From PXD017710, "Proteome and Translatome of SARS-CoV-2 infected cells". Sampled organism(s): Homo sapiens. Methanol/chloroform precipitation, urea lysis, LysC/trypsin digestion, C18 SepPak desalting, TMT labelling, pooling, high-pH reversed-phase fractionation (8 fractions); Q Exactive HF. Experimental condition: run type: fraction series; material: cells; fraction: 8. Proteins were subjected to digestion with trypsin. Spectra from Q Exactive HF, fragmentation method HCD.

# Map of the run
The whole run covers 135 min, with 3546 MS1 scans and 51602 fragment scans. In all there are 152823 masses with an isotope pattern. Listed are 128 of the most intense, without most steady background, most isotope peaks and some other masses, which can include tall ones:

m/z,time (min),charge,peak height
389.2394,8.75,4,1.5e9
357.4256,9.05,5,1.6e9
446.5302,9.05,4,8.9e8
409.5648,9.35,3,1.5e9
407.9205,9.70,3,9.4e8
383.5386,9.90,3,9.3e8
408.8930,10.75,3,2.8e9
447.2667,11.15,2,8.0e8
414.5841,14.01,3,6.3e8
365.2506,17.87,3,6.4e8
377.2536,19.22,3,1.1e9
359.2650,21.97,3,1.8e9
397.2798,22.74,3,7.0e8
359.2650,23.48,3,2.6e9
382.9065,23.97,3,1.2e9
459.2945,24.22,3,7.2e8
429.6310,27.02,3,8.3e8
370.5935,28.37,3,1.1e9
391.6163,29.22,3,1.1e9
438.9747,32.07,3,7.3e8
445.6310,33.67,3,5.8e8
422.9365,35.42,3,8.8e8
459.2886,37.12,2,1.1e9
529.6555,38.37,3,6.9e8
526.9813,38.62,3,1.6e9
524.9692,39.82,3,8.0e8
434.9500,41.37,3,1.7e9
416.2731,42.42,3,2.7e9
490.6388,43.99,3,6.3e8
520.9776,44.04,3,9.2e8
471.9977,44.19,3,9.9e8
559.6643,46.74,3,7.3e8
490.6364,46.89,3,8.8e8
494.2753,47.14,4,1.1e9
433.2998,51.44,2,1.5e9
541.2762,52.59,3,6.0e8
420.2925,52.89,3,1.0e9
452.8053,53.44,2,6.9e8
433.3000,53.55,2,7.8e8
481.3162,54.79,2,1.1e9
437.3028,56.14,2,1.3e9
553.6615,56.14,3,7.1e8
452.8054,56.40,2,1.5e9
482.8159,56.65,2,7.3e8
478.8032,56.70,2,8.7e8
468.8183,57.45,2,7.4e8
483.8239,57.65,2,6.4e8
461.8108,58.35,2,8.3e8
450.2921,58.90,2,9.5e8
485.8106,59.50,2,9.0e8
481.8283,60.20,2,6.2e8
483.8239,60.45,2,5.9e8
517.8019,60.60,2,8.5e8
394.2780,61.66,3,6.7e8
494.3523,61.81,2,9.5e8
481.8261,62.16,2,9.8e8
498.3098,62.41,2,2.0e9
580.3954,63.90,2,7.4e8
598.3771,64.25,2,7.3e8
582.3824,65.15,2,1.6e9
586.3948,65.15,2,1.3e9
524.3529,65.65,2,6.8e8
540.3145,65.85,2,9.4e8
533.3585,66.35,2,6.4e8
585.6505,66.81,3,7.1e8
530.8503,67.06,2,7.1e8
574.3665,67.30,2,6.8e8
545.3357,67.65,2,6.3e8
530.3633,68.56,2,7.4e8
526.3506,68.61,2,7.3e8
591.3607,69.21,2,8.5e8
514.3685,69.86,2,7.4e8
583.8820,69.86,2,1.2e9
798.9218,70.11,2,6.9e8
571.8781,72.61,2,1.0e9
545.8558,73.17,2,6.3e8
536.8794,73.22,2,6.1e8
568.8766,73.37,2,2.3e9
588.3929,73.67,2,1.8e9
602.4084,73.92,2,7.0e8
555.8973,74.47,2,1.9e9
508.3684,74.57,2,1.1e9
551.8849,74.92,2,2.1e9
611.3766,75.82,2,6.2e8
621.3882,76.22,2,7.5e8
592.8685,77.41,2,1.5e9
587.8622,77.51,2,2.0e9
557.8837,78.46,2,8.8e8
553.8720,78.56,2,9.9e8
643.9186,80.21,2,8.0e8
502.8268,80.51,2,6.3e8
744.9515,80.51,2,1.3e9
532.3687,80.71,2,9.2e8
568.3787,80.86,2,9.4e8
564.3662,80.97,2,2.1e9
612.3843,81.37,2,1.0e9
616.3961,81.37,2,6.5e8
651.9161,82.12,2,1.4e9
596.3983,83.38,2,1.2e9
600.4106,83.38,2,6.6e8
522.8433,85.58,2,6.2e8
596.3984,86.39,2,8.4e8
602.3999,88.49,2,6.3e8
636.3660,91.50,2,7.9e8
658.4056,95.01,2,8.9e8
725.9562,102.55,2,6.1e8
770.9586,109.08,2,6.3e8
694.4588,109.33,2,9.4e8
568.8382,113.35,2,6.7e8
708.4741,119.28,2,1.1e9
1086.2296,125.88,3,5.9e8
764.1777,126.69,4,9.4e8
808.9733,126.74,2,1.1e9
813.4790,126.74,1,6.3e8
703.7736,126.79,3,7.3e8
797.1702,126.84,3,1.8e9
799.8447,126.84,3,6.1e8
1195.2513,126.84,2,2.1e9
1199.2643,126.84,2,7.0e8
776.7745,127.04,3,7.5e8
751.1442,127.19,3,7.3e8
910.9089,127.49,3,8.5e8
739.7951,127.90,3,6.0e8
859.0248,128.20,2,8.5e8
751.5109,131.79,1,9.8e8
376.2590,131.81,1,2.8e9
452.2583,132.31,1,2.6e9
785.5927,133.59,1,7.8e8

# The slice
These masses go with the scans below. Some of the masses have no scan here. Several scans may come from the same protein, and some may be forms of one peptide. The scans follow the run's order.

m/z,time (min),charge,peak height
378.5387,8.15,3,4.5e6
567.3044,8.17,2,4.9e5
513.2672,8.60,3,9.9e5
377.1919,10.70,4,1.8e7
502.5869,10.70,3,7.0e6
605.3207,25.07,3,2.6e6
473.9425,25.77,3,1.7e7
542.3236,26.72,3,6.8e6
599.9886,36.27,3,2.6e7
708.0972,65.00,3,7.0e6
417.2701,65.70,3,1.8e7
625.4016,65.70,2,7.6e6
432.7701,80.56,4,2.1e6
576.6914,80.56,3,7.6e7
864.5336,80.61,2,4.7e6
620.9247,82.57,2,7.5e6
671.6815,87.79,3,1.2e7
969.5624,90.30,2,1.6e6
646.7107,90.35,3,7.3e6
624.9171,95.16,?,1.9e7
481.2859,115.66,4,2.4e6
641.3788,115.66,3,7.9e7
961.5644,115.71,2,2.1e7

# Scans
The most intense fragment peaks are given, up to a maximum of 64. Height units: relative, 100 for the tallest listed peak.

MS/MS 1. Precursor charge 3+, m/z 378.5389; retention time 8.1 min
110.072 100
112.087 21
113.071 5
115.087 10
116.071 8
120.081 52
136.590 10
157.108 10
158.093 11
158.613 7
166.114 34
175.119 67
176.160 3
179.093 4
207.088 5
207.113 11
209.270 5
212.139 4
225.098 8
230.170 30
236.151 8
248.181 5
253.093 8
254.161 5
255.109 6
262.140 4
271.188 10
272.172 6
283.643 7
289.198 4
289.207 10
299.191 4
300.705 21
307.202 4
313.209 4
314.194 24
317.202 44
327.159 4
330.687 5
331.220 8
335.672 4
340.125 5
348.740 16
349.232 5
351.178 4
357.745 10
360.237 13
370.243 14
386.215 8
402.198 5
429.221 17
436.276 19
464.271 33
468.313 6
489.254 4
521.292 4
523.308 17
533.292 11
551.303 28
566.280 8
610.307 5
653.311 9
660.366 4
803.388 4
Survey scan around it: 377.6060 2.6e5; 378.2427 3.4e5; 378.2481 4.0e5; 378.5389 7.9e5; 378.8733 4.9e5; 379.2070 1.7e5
Peaks accounted for:
Imm-H: 110.072
y1: 175.119
Imm-F: 120.081
b1: 317.202
y2^2: 166.114
b2: 464.271
intact tag: 230.170
b3: 551.303
y2-17: 314.194
Imm-R-17: 112.087
a2: 436.276
a3: 523.308
y3-17: 429.221
b3-18: 533.292
y1-17: 158.093
a1: 289.207
y1-18: 157.108
y5-17: 653.311
y2: 331.220
internal-SH: 225.098
internal-HD: 253.093
y4-17: 566.280
y4-17^2: 283.643
internal-SHD: 340.125
b5^2: 402.198
internal-SH-18: 207.088
y2-18: 313.209
b5: 803.388
y5^2: 335.672
y5-17^2: 327.159
Best match: (+229.16)-SFSHDRR
P(correct): 0.98
Source protein: Periphilin-1 (PPHLN1, Q8NEY8)

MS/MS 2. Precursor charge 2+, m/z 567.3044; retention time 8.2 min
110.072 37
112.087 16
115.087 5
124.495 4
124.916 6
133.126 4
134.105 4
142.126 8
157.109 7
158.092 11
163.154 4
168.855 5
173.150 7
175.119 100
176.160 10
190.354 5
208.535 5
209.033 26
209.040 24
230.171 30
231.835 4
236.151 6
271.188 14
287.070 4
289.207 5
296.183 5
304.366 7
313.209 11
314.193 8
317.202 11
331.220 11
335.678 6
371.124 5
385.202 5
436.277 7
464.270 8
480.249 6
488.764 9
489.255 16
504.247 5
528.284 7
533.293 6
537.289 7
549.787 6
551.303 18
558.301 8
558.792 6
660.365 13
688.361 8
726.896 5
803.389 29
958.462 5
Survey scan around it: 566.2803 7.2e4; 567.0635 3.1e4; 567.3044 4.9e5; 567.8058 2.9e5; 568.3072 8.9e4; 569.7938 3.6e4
The same neutral mass as scan 1, at another charge and at about the same time. Recurring here: scan 1's b1, b2, b3, b5, y1 and y2.
Peaks accounted for:
y1: 175.119
Imm-H: 110.072
intact tag: 230.171
b5: 803.389
b3: 551.303
Imm-R-17: 112.087
a4: 660.365
y1-17: 158.092
y2: 331.220
y2-18: 313.209
b1: 317.202
precursor-18^2: 558.301
b4: 688.361
y2-17: 314.193
b2: 464.270
a2: 436.277
y1-18: 157.109
b3-18: 533.293
b6^2: 480.249
precursor-17^2: 558.792
a1: 289.207
Best match: (+229.16)-SFSHDRR
P(correct): 0.98
Source protein: Periphilin-1 (PPHLN1, Q8NEY8)

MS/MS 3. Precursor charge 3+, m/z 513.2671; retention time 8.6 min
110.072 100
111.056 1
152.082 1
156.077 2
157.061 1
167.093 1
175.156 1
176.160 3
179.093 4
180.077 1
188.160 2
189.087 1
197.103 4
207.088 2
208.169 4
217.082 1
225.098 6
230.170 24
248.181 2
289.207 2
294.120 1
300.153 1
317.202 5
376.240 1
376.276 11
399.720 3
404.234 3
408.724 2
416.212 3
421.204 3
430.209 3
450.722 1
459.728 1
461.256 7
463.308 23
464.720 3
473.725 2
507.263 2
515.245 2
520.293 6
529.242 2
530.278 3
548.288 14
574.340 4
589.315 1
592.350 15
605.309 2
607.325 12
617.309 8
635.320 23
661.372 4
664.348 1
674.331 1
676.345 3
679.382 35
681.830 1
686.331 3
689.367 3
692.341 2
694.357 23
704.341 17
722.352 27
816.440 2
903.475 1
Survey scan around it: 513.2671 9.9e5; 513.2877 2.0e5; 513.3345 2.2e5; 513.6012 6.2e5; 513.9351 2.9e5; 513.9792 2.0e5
Peaks accounted for:
Imm-H: 110.072
y4: 679.382
b6: 722.352
intact tag: 230.170
b5: 635.320
a6: 694.357
y2: 463.308
b6-18: 704.341
y3: 592.350
b4: 548.288
a5: 607.325
y1: 376.276
b5-18: 617.309
b3: 461.256
internal-SH: 225.098
a4: 520.293
b1: 317.202
y4-18: 661.372
internal-SH-28: 197.103
y3-18: 574.340
b2: 404.234
b8-18^2: 464.720
b4-18: 530.278
y5-18^2: 399.720
b7^2: 430.209
b7-18^2: 421.204
internal-SH-18: 207.088
y5: 816.440
b8^2: 473.725
precursor-18^3: 507.263
y5^2: 408.724
b9-18^2: 529.242
a1: 289.207
y6: 903.475
a2: 376.240
internal-SE-28: 189.087
internal-SE: 217.082
Best match: (+229.16)-SSGSSSHSESK(+229.16)
P(correct): 0.99
Source protein: HMG domain-containing protein 4 (HMGXB4, Q9UGU5)

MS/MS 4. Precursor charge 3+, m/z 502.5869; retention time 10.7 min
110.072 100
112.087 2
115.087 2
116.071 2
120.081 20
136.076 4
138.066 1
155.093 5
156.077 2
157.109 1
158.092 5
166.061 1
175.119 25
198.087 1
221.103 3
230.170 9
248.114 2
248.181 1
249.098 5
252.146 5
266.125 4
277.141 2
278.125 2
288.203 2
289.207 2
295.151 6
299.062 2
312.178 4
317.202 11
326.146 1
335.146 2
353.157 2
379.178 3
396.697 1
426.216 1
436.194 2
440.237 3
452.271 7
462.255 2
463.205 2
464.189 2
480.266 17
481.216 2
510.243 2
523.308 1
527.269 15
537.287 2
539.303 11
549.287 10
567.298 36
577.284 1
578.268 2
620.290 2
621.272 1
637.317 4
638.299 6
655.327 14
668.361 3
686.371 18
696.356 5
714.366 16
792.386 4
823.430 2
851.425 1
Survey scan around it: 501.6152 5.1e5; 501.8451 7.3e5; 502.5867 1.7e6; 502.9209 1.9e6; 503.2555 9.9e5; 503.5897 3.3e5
Peaks accounted for:
Imm-H: 110.072
b3: 567.298
y1: 175.119
Imm-F: 120.081
a4: 686.371
b2: 480.266
b4: 714.366
y4: 527.269
y5: 655.327
b1: 317.202
a3: 539.303
b3-18: 549.287
intact tag: 230.170
a2: 452.271
y5-17: 638.299
y2-17: 295.151
b4-18: 696.356
y1-17: 158.092
y6: 792.386
y5-18: 637.317
y2: 312.178
Imm-Y: 136.076
internal-HQ: 266.125
y3: 440.237
a1: 289.207
y4-17: 510.243
internal-HQSQ: 481.216
internal-HQS-18: 335.146
Imm-R-17: 112.087
internal-HQS: 353.157
b2-18: 462.255
a5: 823.430
y6^2: 396.697
b5: 851.425
y1-18: 157.109
b5^2: 426.216
Best match: (+229.16)-SYSFHQSQHR
P(correct): 0.99
Source protein: Periphilin-1 (PPHLN1, Q8NEY8)

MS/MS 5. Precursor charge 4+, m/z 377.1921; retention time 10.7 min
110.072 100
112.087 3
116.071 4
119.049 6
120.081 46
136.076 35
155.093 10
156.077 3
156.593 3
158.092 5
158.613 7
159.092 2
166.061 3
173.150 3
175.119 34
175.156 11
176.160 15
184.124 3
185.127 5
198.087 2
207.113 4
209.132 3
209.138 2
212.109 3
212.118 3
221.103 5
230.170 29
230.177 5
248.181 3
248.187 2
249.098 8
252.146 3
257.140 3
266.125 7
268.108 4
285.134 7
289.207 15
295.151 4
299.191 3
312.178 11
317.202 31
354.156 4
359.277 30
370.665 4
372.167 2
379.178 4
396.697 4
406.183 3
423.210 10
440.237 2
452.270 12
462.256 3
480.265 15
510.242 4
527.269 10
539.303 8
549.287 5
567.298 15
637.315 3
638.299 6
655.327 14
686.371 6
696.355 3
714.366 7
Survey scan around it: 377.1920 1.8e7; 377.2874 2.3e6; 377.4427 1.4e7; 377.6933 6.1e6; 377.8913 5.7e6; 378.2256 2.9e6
Same neutral mass as scan 4, in a different charge state and at about the same time. The peaks in common include that scan's b3, b4, y1, y2, y3, y4, y5 and y6^2.
Peaks accounted for:
Imm-H: 110.072
Imm-F: 120.081
Imm-Y: 136.076
y1: 175.119
b1: 317.202
intact tag: 230.170
b2: 480.265
b3: 567.298
a1: 289.207
y5: 655.327
a2: 452.270
y2: 312.178
y4: 527.269
y3-17: 423.210
a3: 539.303
b4: 714.366
internal-FH: 285.134
internal-HQ: 266.125
a4: 686.371
y5-17: 638.299
b3-18: 549.287
y1-17: 158.092
y4-17: 510.242
y6^2: 396.697
internal-SFH-18: 354.156
y2-17: 295.151
Imm-R-17: 112.087
y2^2: 156.593
b2-18: 462.256
b4-18: 696.355
internal-FH-28: 257.140
y3-17^2: 212.109
y5-18: 637.315
internal-SFH: 372.167
y3: 440.237
Best match: (+229.16)-SYSFHQSQHR
P(correct): 0.99
Source protein: Periphilin-1 (PPHLN1, Q8NEY8)

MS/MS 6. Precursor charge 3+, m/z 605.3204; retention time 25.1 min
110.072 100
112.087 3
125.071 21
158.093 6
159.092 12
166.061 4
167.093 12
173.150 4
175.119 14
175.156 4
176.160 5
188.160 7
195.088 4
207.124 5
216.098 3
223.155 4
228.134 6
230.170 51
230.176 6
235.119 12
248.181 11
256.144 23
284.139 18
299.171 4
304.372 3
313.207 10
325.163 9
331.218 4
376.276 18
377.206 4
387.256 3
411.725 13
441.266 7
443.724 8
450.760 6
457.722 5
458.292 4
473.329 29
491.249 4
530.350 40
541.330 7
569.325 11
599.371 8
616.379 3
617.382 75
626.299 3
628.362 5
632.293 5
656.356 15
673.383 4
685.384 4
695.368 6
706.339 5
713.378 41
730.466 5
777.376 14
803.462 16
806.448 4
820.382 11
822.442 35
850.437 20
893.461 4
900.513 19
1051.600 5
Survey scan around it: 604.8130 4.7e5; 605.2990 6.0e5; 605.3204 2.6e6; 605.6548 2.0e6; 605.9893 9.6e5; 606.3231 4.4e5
Peaks accounted for:
Imm-H: 110.072
y4: 617.382
intact tag: 230.170
b5-64: 713.378
y3: 530.350
y2: 473.329
internal-PW-28: 256.144
b6-64: 850.437
y6: 900.513
internal-PW: 284.139
y1: 376.276
y5: 803.462
b4-64: 656.356
b5: 777.376
Imm-W: 159.092
internal-HP: 235.119
internal-GH-28: 167.093
b3-64: 569.325
y4-18: 599.371
b2-64: 441.266
y6^2: 450.760
b6^2: 457.722
internal-HP-28: 207.124
b1: 377.206
internal-GH: 195.088
internal-QS: 216.098
Best match: (+229.16)-M(+15.99)QQSGHPWSGPK(+229.16)
P(correct): 0.99
Source protein: Peroxisomal bifunctional enzyme (EHHADH, Q08426)

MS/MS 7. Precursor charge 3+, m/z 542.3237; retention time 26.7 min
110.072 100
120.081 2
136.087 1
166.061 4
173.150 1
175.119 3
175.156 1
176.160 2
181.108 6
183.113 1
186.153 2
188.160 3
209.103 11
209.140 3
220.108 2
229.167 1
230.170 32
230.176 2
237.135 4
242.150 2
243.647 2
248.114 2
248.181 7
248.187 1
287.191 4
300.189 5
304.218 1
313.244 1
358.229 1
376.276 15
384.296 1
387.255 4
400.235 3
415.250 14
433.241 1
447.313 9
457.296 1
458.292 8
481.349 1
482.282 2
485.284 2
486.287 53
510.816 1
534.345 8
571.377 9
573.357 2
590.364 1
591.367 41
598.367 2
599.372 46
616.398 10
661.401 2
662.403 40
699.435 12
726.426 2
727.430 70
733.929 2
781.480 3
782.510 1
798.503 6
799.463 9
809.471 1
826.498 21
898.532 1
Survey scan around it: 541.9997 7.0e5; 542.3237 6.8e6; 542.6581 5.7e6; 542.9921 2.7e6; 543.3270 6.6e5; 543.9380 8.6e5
Peaks accounted for:
Imm-H: 110.072
b5: 727.430
b3: 486.287
b4: 599.372
y4: 591.367
y5: 662.403
intact tag: 230.170
b6: 826.498
y1: 376.276
b2: 415.250
a5: 699.435
internal-HA: 209.103
a4: 571.377
y2: 447.313
y6: 799.463
y3: 534.345
a3: 458.292
internal-HA-28: 181.108
a6: 798.503
a2: 387.255
b1: 287.191
internal-VH: 237.135
y6^2: 400.235
internal-VH-28: 209.140
internal-LQ: 242.150
b7^2: 482.282
y4-18: 573.357
y7: 898.532
b6-17: 809.471
Best match: (+229.16)-GQALQVHAGSAK(+229.16)
P(correct): 0.99
Source protein: Peroxisomal 2,4-dienoyl-CoA reductase [(3E)-enoyl-CoA-producing] (DECR2, Q9NUI1)

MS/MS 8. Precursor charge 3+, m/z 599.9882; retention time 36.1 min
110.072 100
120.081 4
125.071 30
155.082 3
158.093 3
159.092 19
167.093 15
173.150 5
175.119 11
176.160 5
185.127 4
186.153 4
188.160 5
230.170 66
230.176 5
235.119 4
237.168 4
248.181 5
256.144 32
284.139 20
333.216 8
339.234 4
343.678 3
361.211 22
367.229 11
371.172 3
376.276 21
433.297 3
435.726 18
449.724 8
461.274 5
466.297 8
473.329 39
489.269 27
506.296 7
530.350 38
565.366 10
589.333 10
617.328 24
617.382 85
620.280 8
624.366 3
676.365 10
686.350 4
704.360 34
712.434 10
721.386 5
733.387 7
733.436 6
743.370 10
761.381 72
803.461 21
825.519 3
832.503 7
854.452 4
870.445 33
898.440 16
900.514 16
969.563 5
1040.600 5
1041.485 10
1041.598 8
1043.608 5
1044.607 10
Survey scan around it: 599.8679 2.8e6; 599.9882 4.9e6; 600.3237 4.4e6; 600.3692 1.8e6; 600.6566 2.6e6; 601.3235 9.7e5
Against scan 6, the neutral mass is about 16.00 Da lighter. The peaks in common include that scan's y1, y2, y3, y4, y5 and y6. Shifted by that mass, divided by the ion's charge: that scan's b1 to 361.211, b5 to 761.381, b6^2 to 449.724.
Peaks accounted for:
Imm-H: 110.072
y4: 617.382
b5: 761.381
intact tag: 230.170
y2: 473.329
y3: 530.350
b4: 704.360
a6: 870.445
internal-PW-28: 256.144
b2: 489.269
b3: 617.328
b1: 361.211
y5: 803.461
y1: 376.276
internal-PW: 284.139
Imm-W: 159.092
y6: 900.514
b6: 898.440
a4: 676.365
b5-18: 743.370
a3: 589.333
a1: 333.216
b6^2: 449.724
a5: 733.387
a2: 461.274
b4-18: 686.350
internal-HP: 235.119
y2^2: 237.168
internal-GP: 155.082
internal-PWS: 371.172
Best match: (+229.16)-MQQSGHPWSGPK(+229.16)
P(correct): 0.99
Source protein: Peroxisomal bifunctional enzyme (EHHADH, Q08426)

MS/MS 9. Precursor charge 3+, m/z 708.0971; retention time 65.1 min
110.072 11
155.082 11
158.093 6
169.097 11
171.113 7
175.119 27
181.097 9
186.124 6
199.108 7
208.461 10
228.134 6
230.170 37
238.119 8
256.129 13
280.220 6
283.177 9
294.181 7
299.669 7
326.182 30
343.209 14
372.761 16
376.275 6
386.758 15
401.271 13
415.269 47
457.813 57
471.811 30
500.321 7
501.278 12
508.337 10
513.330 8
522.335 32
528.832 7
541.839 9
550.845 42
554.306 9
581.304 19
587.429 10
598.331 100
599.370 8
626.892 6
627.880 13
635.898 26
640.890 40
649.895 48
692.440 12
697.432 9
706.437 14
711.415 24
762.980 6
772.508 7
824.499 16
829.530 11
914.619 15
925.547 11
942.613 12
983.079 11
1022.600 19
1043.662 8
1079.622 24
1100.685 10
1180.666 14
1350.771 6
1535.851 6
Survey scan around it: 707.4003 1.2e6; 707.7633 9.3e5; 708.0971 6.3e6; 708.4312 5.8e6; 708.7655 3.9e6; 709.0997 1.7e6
Peaks accounted for:
y6: 598.331
b9^2: 649.895
b4^2: 415.269
b7^2: 550.845
b9-18^2: 640.890
intact tag: 230.170
b6^2: 522.335
y3-17: 326.182
b5^2: 471.811
y1: 175.119
y7: 711.415
y11: 1079.622
y10: 1022.600
y6-17: 581.304
y8: 824.499
b3^2: 386.758
a5: 914.619
b10^2: 706.437
y12: 1180.666
y3: 343.209
internal-TGP: 256.129
b5: 942.613
y5: 501.278
y9: 925.547
internal-GP: 155.082
internal-PA: 169.097
b4: 829.530
b7: 1100.685
b1: 587.429
b10-18^2: 697.432
b7-18^2: 541.839
internal-PT-18: 181.097
b8^2: 599.370
internal-TGP-18: 238.119
b6-18^2: 513.330
b6: 1043.662
internal-PT: 199.108
y6^2: 299.669
internal-GL: 171.113
b3: 772.508
b11^2: 762.980
y14: 1350.771
y1-17: 158.093
y16: 1535.851
Best match: (+229.16)-K(+229.16)GQGLTGPTLLPGTPAR
P(correct): 0.99
Source protein: Peroxisomal bifunctional enzyme (EHHADH, Q08426)

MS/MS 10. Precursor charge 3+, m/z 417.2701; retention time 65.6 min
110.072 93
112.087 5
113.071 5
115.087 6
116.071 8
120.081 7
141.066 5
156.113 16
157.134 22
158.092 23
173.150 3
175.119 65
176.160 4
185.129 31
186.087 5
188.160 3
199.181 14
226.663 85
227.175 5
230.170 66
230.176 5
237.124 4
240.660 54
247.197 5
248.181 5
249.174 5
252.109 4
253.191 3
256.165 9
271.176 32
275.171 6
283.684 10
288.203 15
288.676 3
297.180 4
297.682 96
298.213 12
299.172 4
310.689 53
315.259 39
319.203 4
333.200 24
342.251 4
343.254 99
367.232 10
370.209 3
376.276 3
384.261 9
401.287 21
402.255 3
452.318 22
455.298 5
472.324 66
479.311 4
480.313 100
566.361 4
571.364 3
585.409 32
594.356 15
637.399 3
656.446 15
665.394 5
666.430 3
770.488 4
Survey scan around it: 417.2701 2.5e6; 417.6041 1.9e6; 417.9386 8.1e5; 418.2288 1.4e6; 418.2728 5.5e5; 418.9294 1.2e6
Peaks accounted for:
b2: 480.313
b1: 343.254
b3^2: 297.682
Imm-H: 110.072
intact tag: 230.170
y4: 472.324
y1: 175.119
b2^2: 240.660
a1: 315.259
y5: 585.409
y2-17: 271.176
internal-AL: 185.129
b4^2: 333.200
y1-17: 158.092
internal-AL-28: 157.134
a2: 452.318
y3: 401.287
y6: 656.446
y2: 288.203
b3: 594.356
internal-LI-28: 199.181
internal-LAL: 298.213
internal-ALA: 256.165
y3-17: 384.261
b4: 665.394
y4-17: 455.298
internal-LI: 227.175
Imm-R-17: 112.087
internal-NA: 186.087
internal-HN: 252.109
y7: 770.488
internal-NAL: 299.172
a3: 566.361
internal-NALA: 370.209
a4: 637.399
b3-18^2: 288.676
Best match: (+229.16)-LHNALALIR
P(correct): 0.99
Source protein: Peroxisomal bifunctional enzyme (EHHADH, Q08426)

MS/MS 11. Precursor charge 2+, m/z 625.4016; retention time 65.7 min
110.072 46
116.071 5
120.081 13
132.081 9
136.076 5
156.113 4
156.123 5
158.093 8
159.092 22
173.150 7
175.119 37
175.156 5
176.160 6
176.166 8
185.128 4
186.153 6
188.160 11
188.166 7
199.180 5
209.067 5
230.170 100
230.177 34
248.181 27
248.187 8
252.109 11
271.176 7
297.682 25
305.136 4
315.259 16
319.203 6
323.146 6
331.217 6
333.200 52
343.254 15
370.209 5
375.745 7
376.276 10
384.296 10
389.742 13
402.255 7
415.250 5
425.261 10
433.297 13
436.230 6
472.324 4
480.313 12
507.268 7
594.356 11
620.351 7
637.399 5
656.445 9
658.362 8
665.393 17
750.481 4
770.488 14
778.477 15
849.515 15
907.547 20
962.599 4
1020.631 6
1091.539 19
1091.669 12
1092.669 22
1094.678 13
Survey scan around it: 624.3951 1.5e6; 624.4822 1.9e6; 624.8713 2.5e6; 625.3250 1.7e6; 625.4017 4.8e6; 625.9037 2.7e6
Same neutral mass as scan 10, in a different charge state and at about the same time. Recurring here: scan 10's b2, b3, b4, b4^2, y1, y4, y6 and y7.
Peaks accounted for:
intact tag: 230.170
b4^2: 333.200
Imm-H: 110.072
y1: 175.119
y8: 907.547
b4: 665.393
a1: 315.259
b6: 849.515
b5: 778.477
b1: 343.254
y7: 770.488
b5^2: 389.742
b2: 480.313
b3: 594.356
b6^2: 425.261
y6: 656.445
y1-17: 158.093
y2-17: 271.176
internal-HNA: 323.146
internal-HNAL: 436.230
internal-NALA: 370.209
a4: 637.399
a5: 750.481
y4: 472.324
b7: 962.599
Best match: (+229.16)-LHNALALIR
P(correct): 0.99
Source protein: Peroxisomal bifunctional enzyme (EHHADH, Q08426)

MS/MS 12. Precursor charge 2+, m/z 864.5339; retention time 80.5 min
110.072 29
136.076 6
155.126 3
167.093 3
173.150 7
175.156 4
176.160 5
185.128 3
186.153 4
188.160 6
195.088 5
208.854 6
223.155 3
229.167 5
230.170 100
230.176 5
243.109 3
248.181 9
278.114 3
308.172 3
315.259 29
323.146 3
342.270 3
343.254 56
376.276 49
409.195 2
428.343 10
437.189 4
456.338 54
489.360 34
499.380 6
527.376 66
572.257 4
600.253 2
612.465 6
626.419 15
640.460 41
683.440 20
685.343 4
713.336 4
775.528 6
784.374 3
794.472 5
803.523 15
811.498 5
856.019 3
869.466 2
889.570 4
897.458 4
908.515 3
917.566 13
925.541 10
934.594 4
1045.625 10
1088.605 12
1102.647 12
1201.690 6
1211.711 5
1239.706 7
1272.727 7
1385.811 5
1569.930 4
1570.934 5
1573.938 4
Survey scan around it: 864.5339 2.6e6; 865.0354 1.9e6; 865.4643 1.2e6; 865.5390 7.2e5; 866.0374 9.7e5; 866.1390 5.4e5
Peaks accounted for:
intact tag: 230.170
b3: 527.376
b1: 343.254
b2: 456.338
y1: 376.276
b4: 640.460
y2: 489.360
a1: 315.259
Imm-H: 110.072
y4: 683.440
b5: 803.523
y3: 626.419
b6: 917.566
b8: 1102.647
y7: 1088.605
a2: 428.343
y6: 925.541
b7: 1045.625
b9: 1239.706
y9: 1272.727
a3: 499.380
Imm-Y: 136.076
a4: 612.465
y8: 1201.690
a5: 775.528
a9: 1211.711
y5: 811.498
y5-17: 794.472
y10: 1385.811
internal-GH: 195.088
a6: 889.570
internal-NQGH: 437.189
y6-17: 908.515
internal-GH-28: 167.093
internal-LA: 185.128
internal-NQ: 243.109
precursor-17^2: 856.019
internal-YN: 278.114
internal-GHI: 308.172
internal-QGH: 323.146
Best match: (+229.16)-LLALYNQGHIK(+229.16)
P(correct): 0.99
Source protein: Synaptic vesicle membrane protein VAT-1 homolog (VAT1, Q99536)

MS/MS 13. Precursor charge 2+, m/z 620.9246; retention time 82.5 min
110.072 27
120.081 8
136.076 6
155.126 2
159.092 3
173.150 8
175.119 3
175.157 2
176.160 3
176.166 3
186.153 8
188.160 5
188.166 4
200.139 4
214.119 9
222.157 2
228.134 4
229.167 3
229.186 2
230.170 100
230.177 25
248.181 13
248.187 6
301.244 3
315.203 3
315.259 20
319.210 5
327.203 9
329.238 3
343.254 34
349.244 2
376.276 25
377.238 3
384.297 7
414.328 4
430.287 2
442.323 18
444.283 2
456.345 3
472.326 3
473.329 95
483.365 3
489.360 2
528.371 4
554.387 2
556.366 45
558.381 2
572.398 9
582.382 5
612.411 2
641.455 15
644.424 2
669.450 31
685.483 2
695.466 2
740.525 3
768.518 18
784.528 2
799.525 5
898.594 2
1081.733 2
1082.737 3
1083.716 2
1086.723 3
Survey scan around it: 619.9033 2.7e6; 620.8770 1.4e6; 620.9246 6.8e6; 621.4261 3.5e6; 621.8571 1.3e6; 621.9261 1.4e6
Peaks accounted for:
intact tag: 230.170
y2: 473.329
b3: 556.366
b1: 343.254
b4: 669.450
y1: 376.276
a1: 315.259
b2: 442.323
b5: 768.518
a4: 641.455
y3: 572.398
internal-VN: 214.119
internal-VNI: 327.203
y5: 799.525
a2: 414.328
a3: 528.371
internal-NI: 228.134
internal-NI-28: 200.139
a5: 740.525
y6: 898.594
y3-18: 554.387
y4: 685.483
precursor-17^2: 612.411
Best match: (+229.16)-LVNIVPK(+229.16)
P(correct): 0.99
Source protein: Periphilin-1 (PPHLN1, Q8NEY8)

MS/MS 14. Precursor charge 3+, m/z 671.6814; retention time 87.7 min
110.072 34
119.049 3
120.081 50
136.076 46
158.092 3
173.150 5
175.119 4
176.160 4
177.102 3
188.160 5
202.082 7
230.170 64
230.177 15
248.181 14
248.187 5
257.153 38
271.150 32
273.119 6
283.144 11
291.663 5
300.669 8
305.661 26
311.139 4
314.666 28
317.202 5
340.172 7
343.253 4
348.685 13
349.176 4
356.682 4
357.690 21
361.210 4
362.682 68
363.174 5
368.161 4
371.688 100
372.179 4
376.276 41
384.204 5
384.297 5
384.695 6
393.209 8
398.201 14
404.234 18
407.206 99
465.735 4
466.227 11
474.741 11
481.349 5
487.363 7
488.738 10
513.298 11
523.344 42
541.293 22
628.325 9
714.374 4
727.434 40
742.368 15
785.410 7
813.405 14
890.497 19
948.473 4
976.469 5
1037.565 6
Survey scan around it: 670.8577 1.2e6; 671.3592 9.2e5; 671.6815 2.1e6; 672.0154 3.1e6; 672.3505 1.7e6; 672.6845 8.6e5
Peaks accounted for:
b5^2: 371.688
b6^2: 407.206
b5-18^2: 362.682
intact tag: 230.170
Imm-F: 120.081
Imm-Y: 136.076
y2: 523.344
y1: 376.276
y4: 727.434
Imm-H: 110.072
b3^2: 271.150
b4^2: 314.666
b4-18^2: 305.661
b3: 541.293
y5: 890.497
b2: 404.234
b5: 742.368
b6-18^2: 398.201
b6: 813.405
a3: 513.298
internal-YF-28: 283.144
b7^2: 488.738
b4: 628.325
internal-SN: 202.082
a6: 785.410
y6: 1037.565
internal-SNA: 273.119
b7: 976.469
b5-17^2: 363.174
b1: 317.202
a7: 948.473
internal-FYG: 368.161
a5: 714.374
internal-YF: 311.139
Best match: (+229.16)-SSHSNAYFYGFFK(+229.16)
P(correct): 0.99
Source protein: CAAX prenyl protease 1 homolog (ZMPSTE24, O75844)

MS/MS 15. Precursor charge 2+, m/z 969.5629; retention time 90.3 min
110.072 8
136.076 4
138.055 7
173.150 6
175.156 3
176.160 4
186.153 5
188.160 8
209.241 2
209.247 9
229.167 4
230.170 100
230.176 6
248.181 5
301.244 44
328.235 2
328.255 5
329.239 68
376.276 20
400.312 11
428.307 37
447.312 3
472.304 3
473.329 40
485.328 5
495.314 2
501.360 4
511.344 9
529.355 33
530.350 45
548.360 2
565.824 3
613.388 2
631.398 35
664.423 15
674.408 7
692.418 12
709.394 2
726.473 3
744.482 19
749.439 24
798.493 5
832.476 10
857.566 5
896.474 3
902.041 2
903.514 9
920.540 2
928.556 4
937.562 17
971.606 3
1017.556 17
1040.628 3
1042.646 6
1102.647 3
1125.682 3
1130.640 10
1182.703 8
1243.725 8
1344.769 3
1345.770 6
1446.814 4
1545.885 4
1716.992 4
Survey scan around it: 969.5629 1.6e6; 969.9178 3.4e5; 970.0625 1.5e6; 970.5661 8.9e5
Peaks accounted for:
intact tag: 230.170
b1: 329.239
y3: 530.350
a1: 301.244
y2: 473.329
b2: 428.307
y4: 631.398
b3: 529.355
b5: 749.439
y1: 376.276
y5: 744.482
b8-64: 1017.556
precursor-64^2: 937.562
a4: 664.423
b4: 692.418
a2: 400.312
b9-64: 1130.640
b6-64: 832.476
b7-64: 903.514
b3-18: 511.344
y10-64: 1182.703
b10-64: 1243.725
b4-18: 674.408
y8: 1042.646
y11-64: 1345.770
y6: 857.566
y13-64: 1545.885
Imm-Y: 136.076
a3: 501.360
y12-64: 1446.814
y9-64: 1125.682
y7: 971.606
b6: 896.474
y5-18: 726.473
b11-64: 1344.769
y4-18: 613.388
Best match: (+229.16)-VVTYGM(+15.99)ANLLTGPK(+229.16)
P(correct): 0.99
Source protein: Synaptic vesicle membrane protein VAT-1 homolog (VAT1, Q99536)

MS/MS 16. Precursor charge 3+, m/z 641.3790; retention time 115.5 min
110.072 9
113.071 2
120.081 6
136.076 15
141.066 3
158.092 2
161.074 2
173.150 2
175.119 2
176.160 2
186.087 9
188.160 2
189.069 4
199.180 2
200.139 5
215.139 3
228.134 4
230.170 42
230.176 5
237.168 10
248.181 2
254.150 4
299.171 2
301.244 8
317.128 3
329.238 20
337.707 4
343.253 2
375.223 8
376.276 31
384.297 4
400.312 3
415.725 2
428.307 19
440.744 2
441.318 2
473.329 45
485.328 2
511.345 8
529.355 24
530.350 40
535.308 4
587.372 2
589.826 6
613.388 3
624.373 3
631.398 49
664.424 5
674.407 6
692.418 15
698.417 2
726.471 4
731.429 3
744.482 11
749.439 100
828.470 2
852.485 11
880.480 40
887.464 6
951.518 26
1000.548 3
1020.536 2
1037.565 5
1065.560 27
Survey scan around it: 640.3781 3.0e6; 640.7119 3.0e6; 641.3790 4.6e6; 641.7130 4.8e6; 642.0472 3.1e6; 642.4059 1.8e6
Against scan 15, the neutral mass is about 16.00 Da lighter. Recurring here: scan 15's b3, b4, b5, y1, y2, y3, y4 and y5. Moved by the same mass: that scan's b6 to 880.480.
Peaks accounted for:
b5: 749.439
y4: 631.398
y2: 473.329
intact tag: 230.170
y3: 530.350
b6: 880.480
y1: 376.276
b8: 1065.560
b7: 951.518
b3: 529.355
b1: 329.238
b2: 428.307
b4: 692.418
Imm-Y: 136.076
y5: 744.482
a6: 852.485
y2^2: 237.168
internal-AN: 186.087
a1: 301.244
b3-18: 511.345
b4-18: 674.407
a8: 1037.565
internal-NL-28: 200.139
a4: 664.424
y5-18: 726.471
internal-GM: 189.069
internal-NL: 228.134
internal-LT: 215.139
y4-18: 613.388
a2: 400.312
internal-MAN: 317.128
b5-18: 731.429
internal-ANL: 299.171
internal-GM-28: 161.074
internal-AN-28: 158.092
Best match: (+229.16)-VVTYGMANLLTGPK(+229.16)
P(correct): 0.99
Source protein: Synaptic vesicle membrane protein VAT-1 homolog (VAT1, Q99536)

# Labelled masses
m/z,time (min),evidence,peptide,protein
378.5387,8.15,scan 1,(+229.16)-SFSHDRR,PPHLN1
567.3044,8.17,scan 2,(+229.16)-SFSHDRR,PPHLN1
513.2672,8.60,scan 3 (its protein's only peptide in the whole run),(+229.16)-SSGSSSHSESK(+229.16),HMGXB4 (rests on one peptide)
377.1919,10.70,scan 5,(+229.16)-SYSFHQSQHR,PPHLN1
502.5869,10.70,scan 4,(+229.16)-SYSFHQSQHR,PPHLN1
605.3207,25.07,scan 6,(+229.16)-M(+15.99)QQSGHPWSGPK(+229.16),EHHADH
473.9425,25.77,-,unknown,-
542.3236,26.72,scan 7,(+229.16)-GQALQVHAGSAK(+229.16),DECR2
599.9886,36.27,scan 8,(+229.16)-MQQSGHPWSGPK(+229.16),EHHADH
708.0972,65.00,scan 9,(+229.16)-K(+229.16)GQGLTGPTLLPGTPAR,EHHADH
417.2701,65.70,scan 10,(+229.16)-LHNALALIR,EHHADH
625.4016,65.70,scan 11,(+229.16)-LHNALALIR,EHHADH
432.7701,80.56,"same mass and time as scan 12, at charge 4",(+229.16)-LLALYNQGHIK(+229.16),VAT1
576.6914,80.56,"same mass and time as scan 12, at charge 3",(+229.16)-LLALYNQGHIK(+229.16),VAT1
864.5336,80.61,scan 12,(+229.16)-LLALYNQGHIK(+229.16),VAT1
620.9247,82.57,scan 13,(+229.16)-LVNIVPK(+229.16),PPHLN1
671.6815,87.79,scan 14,(+229.16)-SSHSNAYFYGFFK(+229.16),ZMPSTE24
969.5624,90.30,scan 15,(+229.16)-VVTYGM(+15.99)ANLLTGPK(+229.16),VAT1
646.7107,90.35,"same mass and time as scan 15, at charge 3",(+229.16)-VVTYGM(+15.99)ANLLTGPK(+229.16),VAT1
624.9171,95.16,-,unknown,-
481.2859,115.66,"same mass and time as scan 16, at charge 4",(+229.16)-VVTYGMANLLTGPK(+229.16),VAT1
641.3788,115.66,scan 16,(+229.16)-VVTYGMANLLTGPK(+229.16),VAT1
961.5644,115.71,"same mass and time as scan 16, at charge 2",(+229.16)-VVTYGMANLLTGPK(+229.16),VAT1

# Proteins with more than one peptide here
- Scans 1, 2, 4, 5 and 13: 3 peptides of Periphilin-1 (PPHLN1, Q8NEY8). These scans cover residues 30-36, 66-72 and 161-170 of its 458 residues.
- Scans 6, 8, 9, 10 and 11: 3 peptides of Peroxisomal bifunctional enzyme (EHHADH, Q08426). These scans cover residues 7-15, 351-362 and 535-551 of its 723 residues.
- Scans 12, 15 and 16: 2 peptides of Synaptic vesicle membrane protein VAT-1 homolog (VAT1, Q99536). These scans cover residues 282-295 and 345-355 of its 393 residues.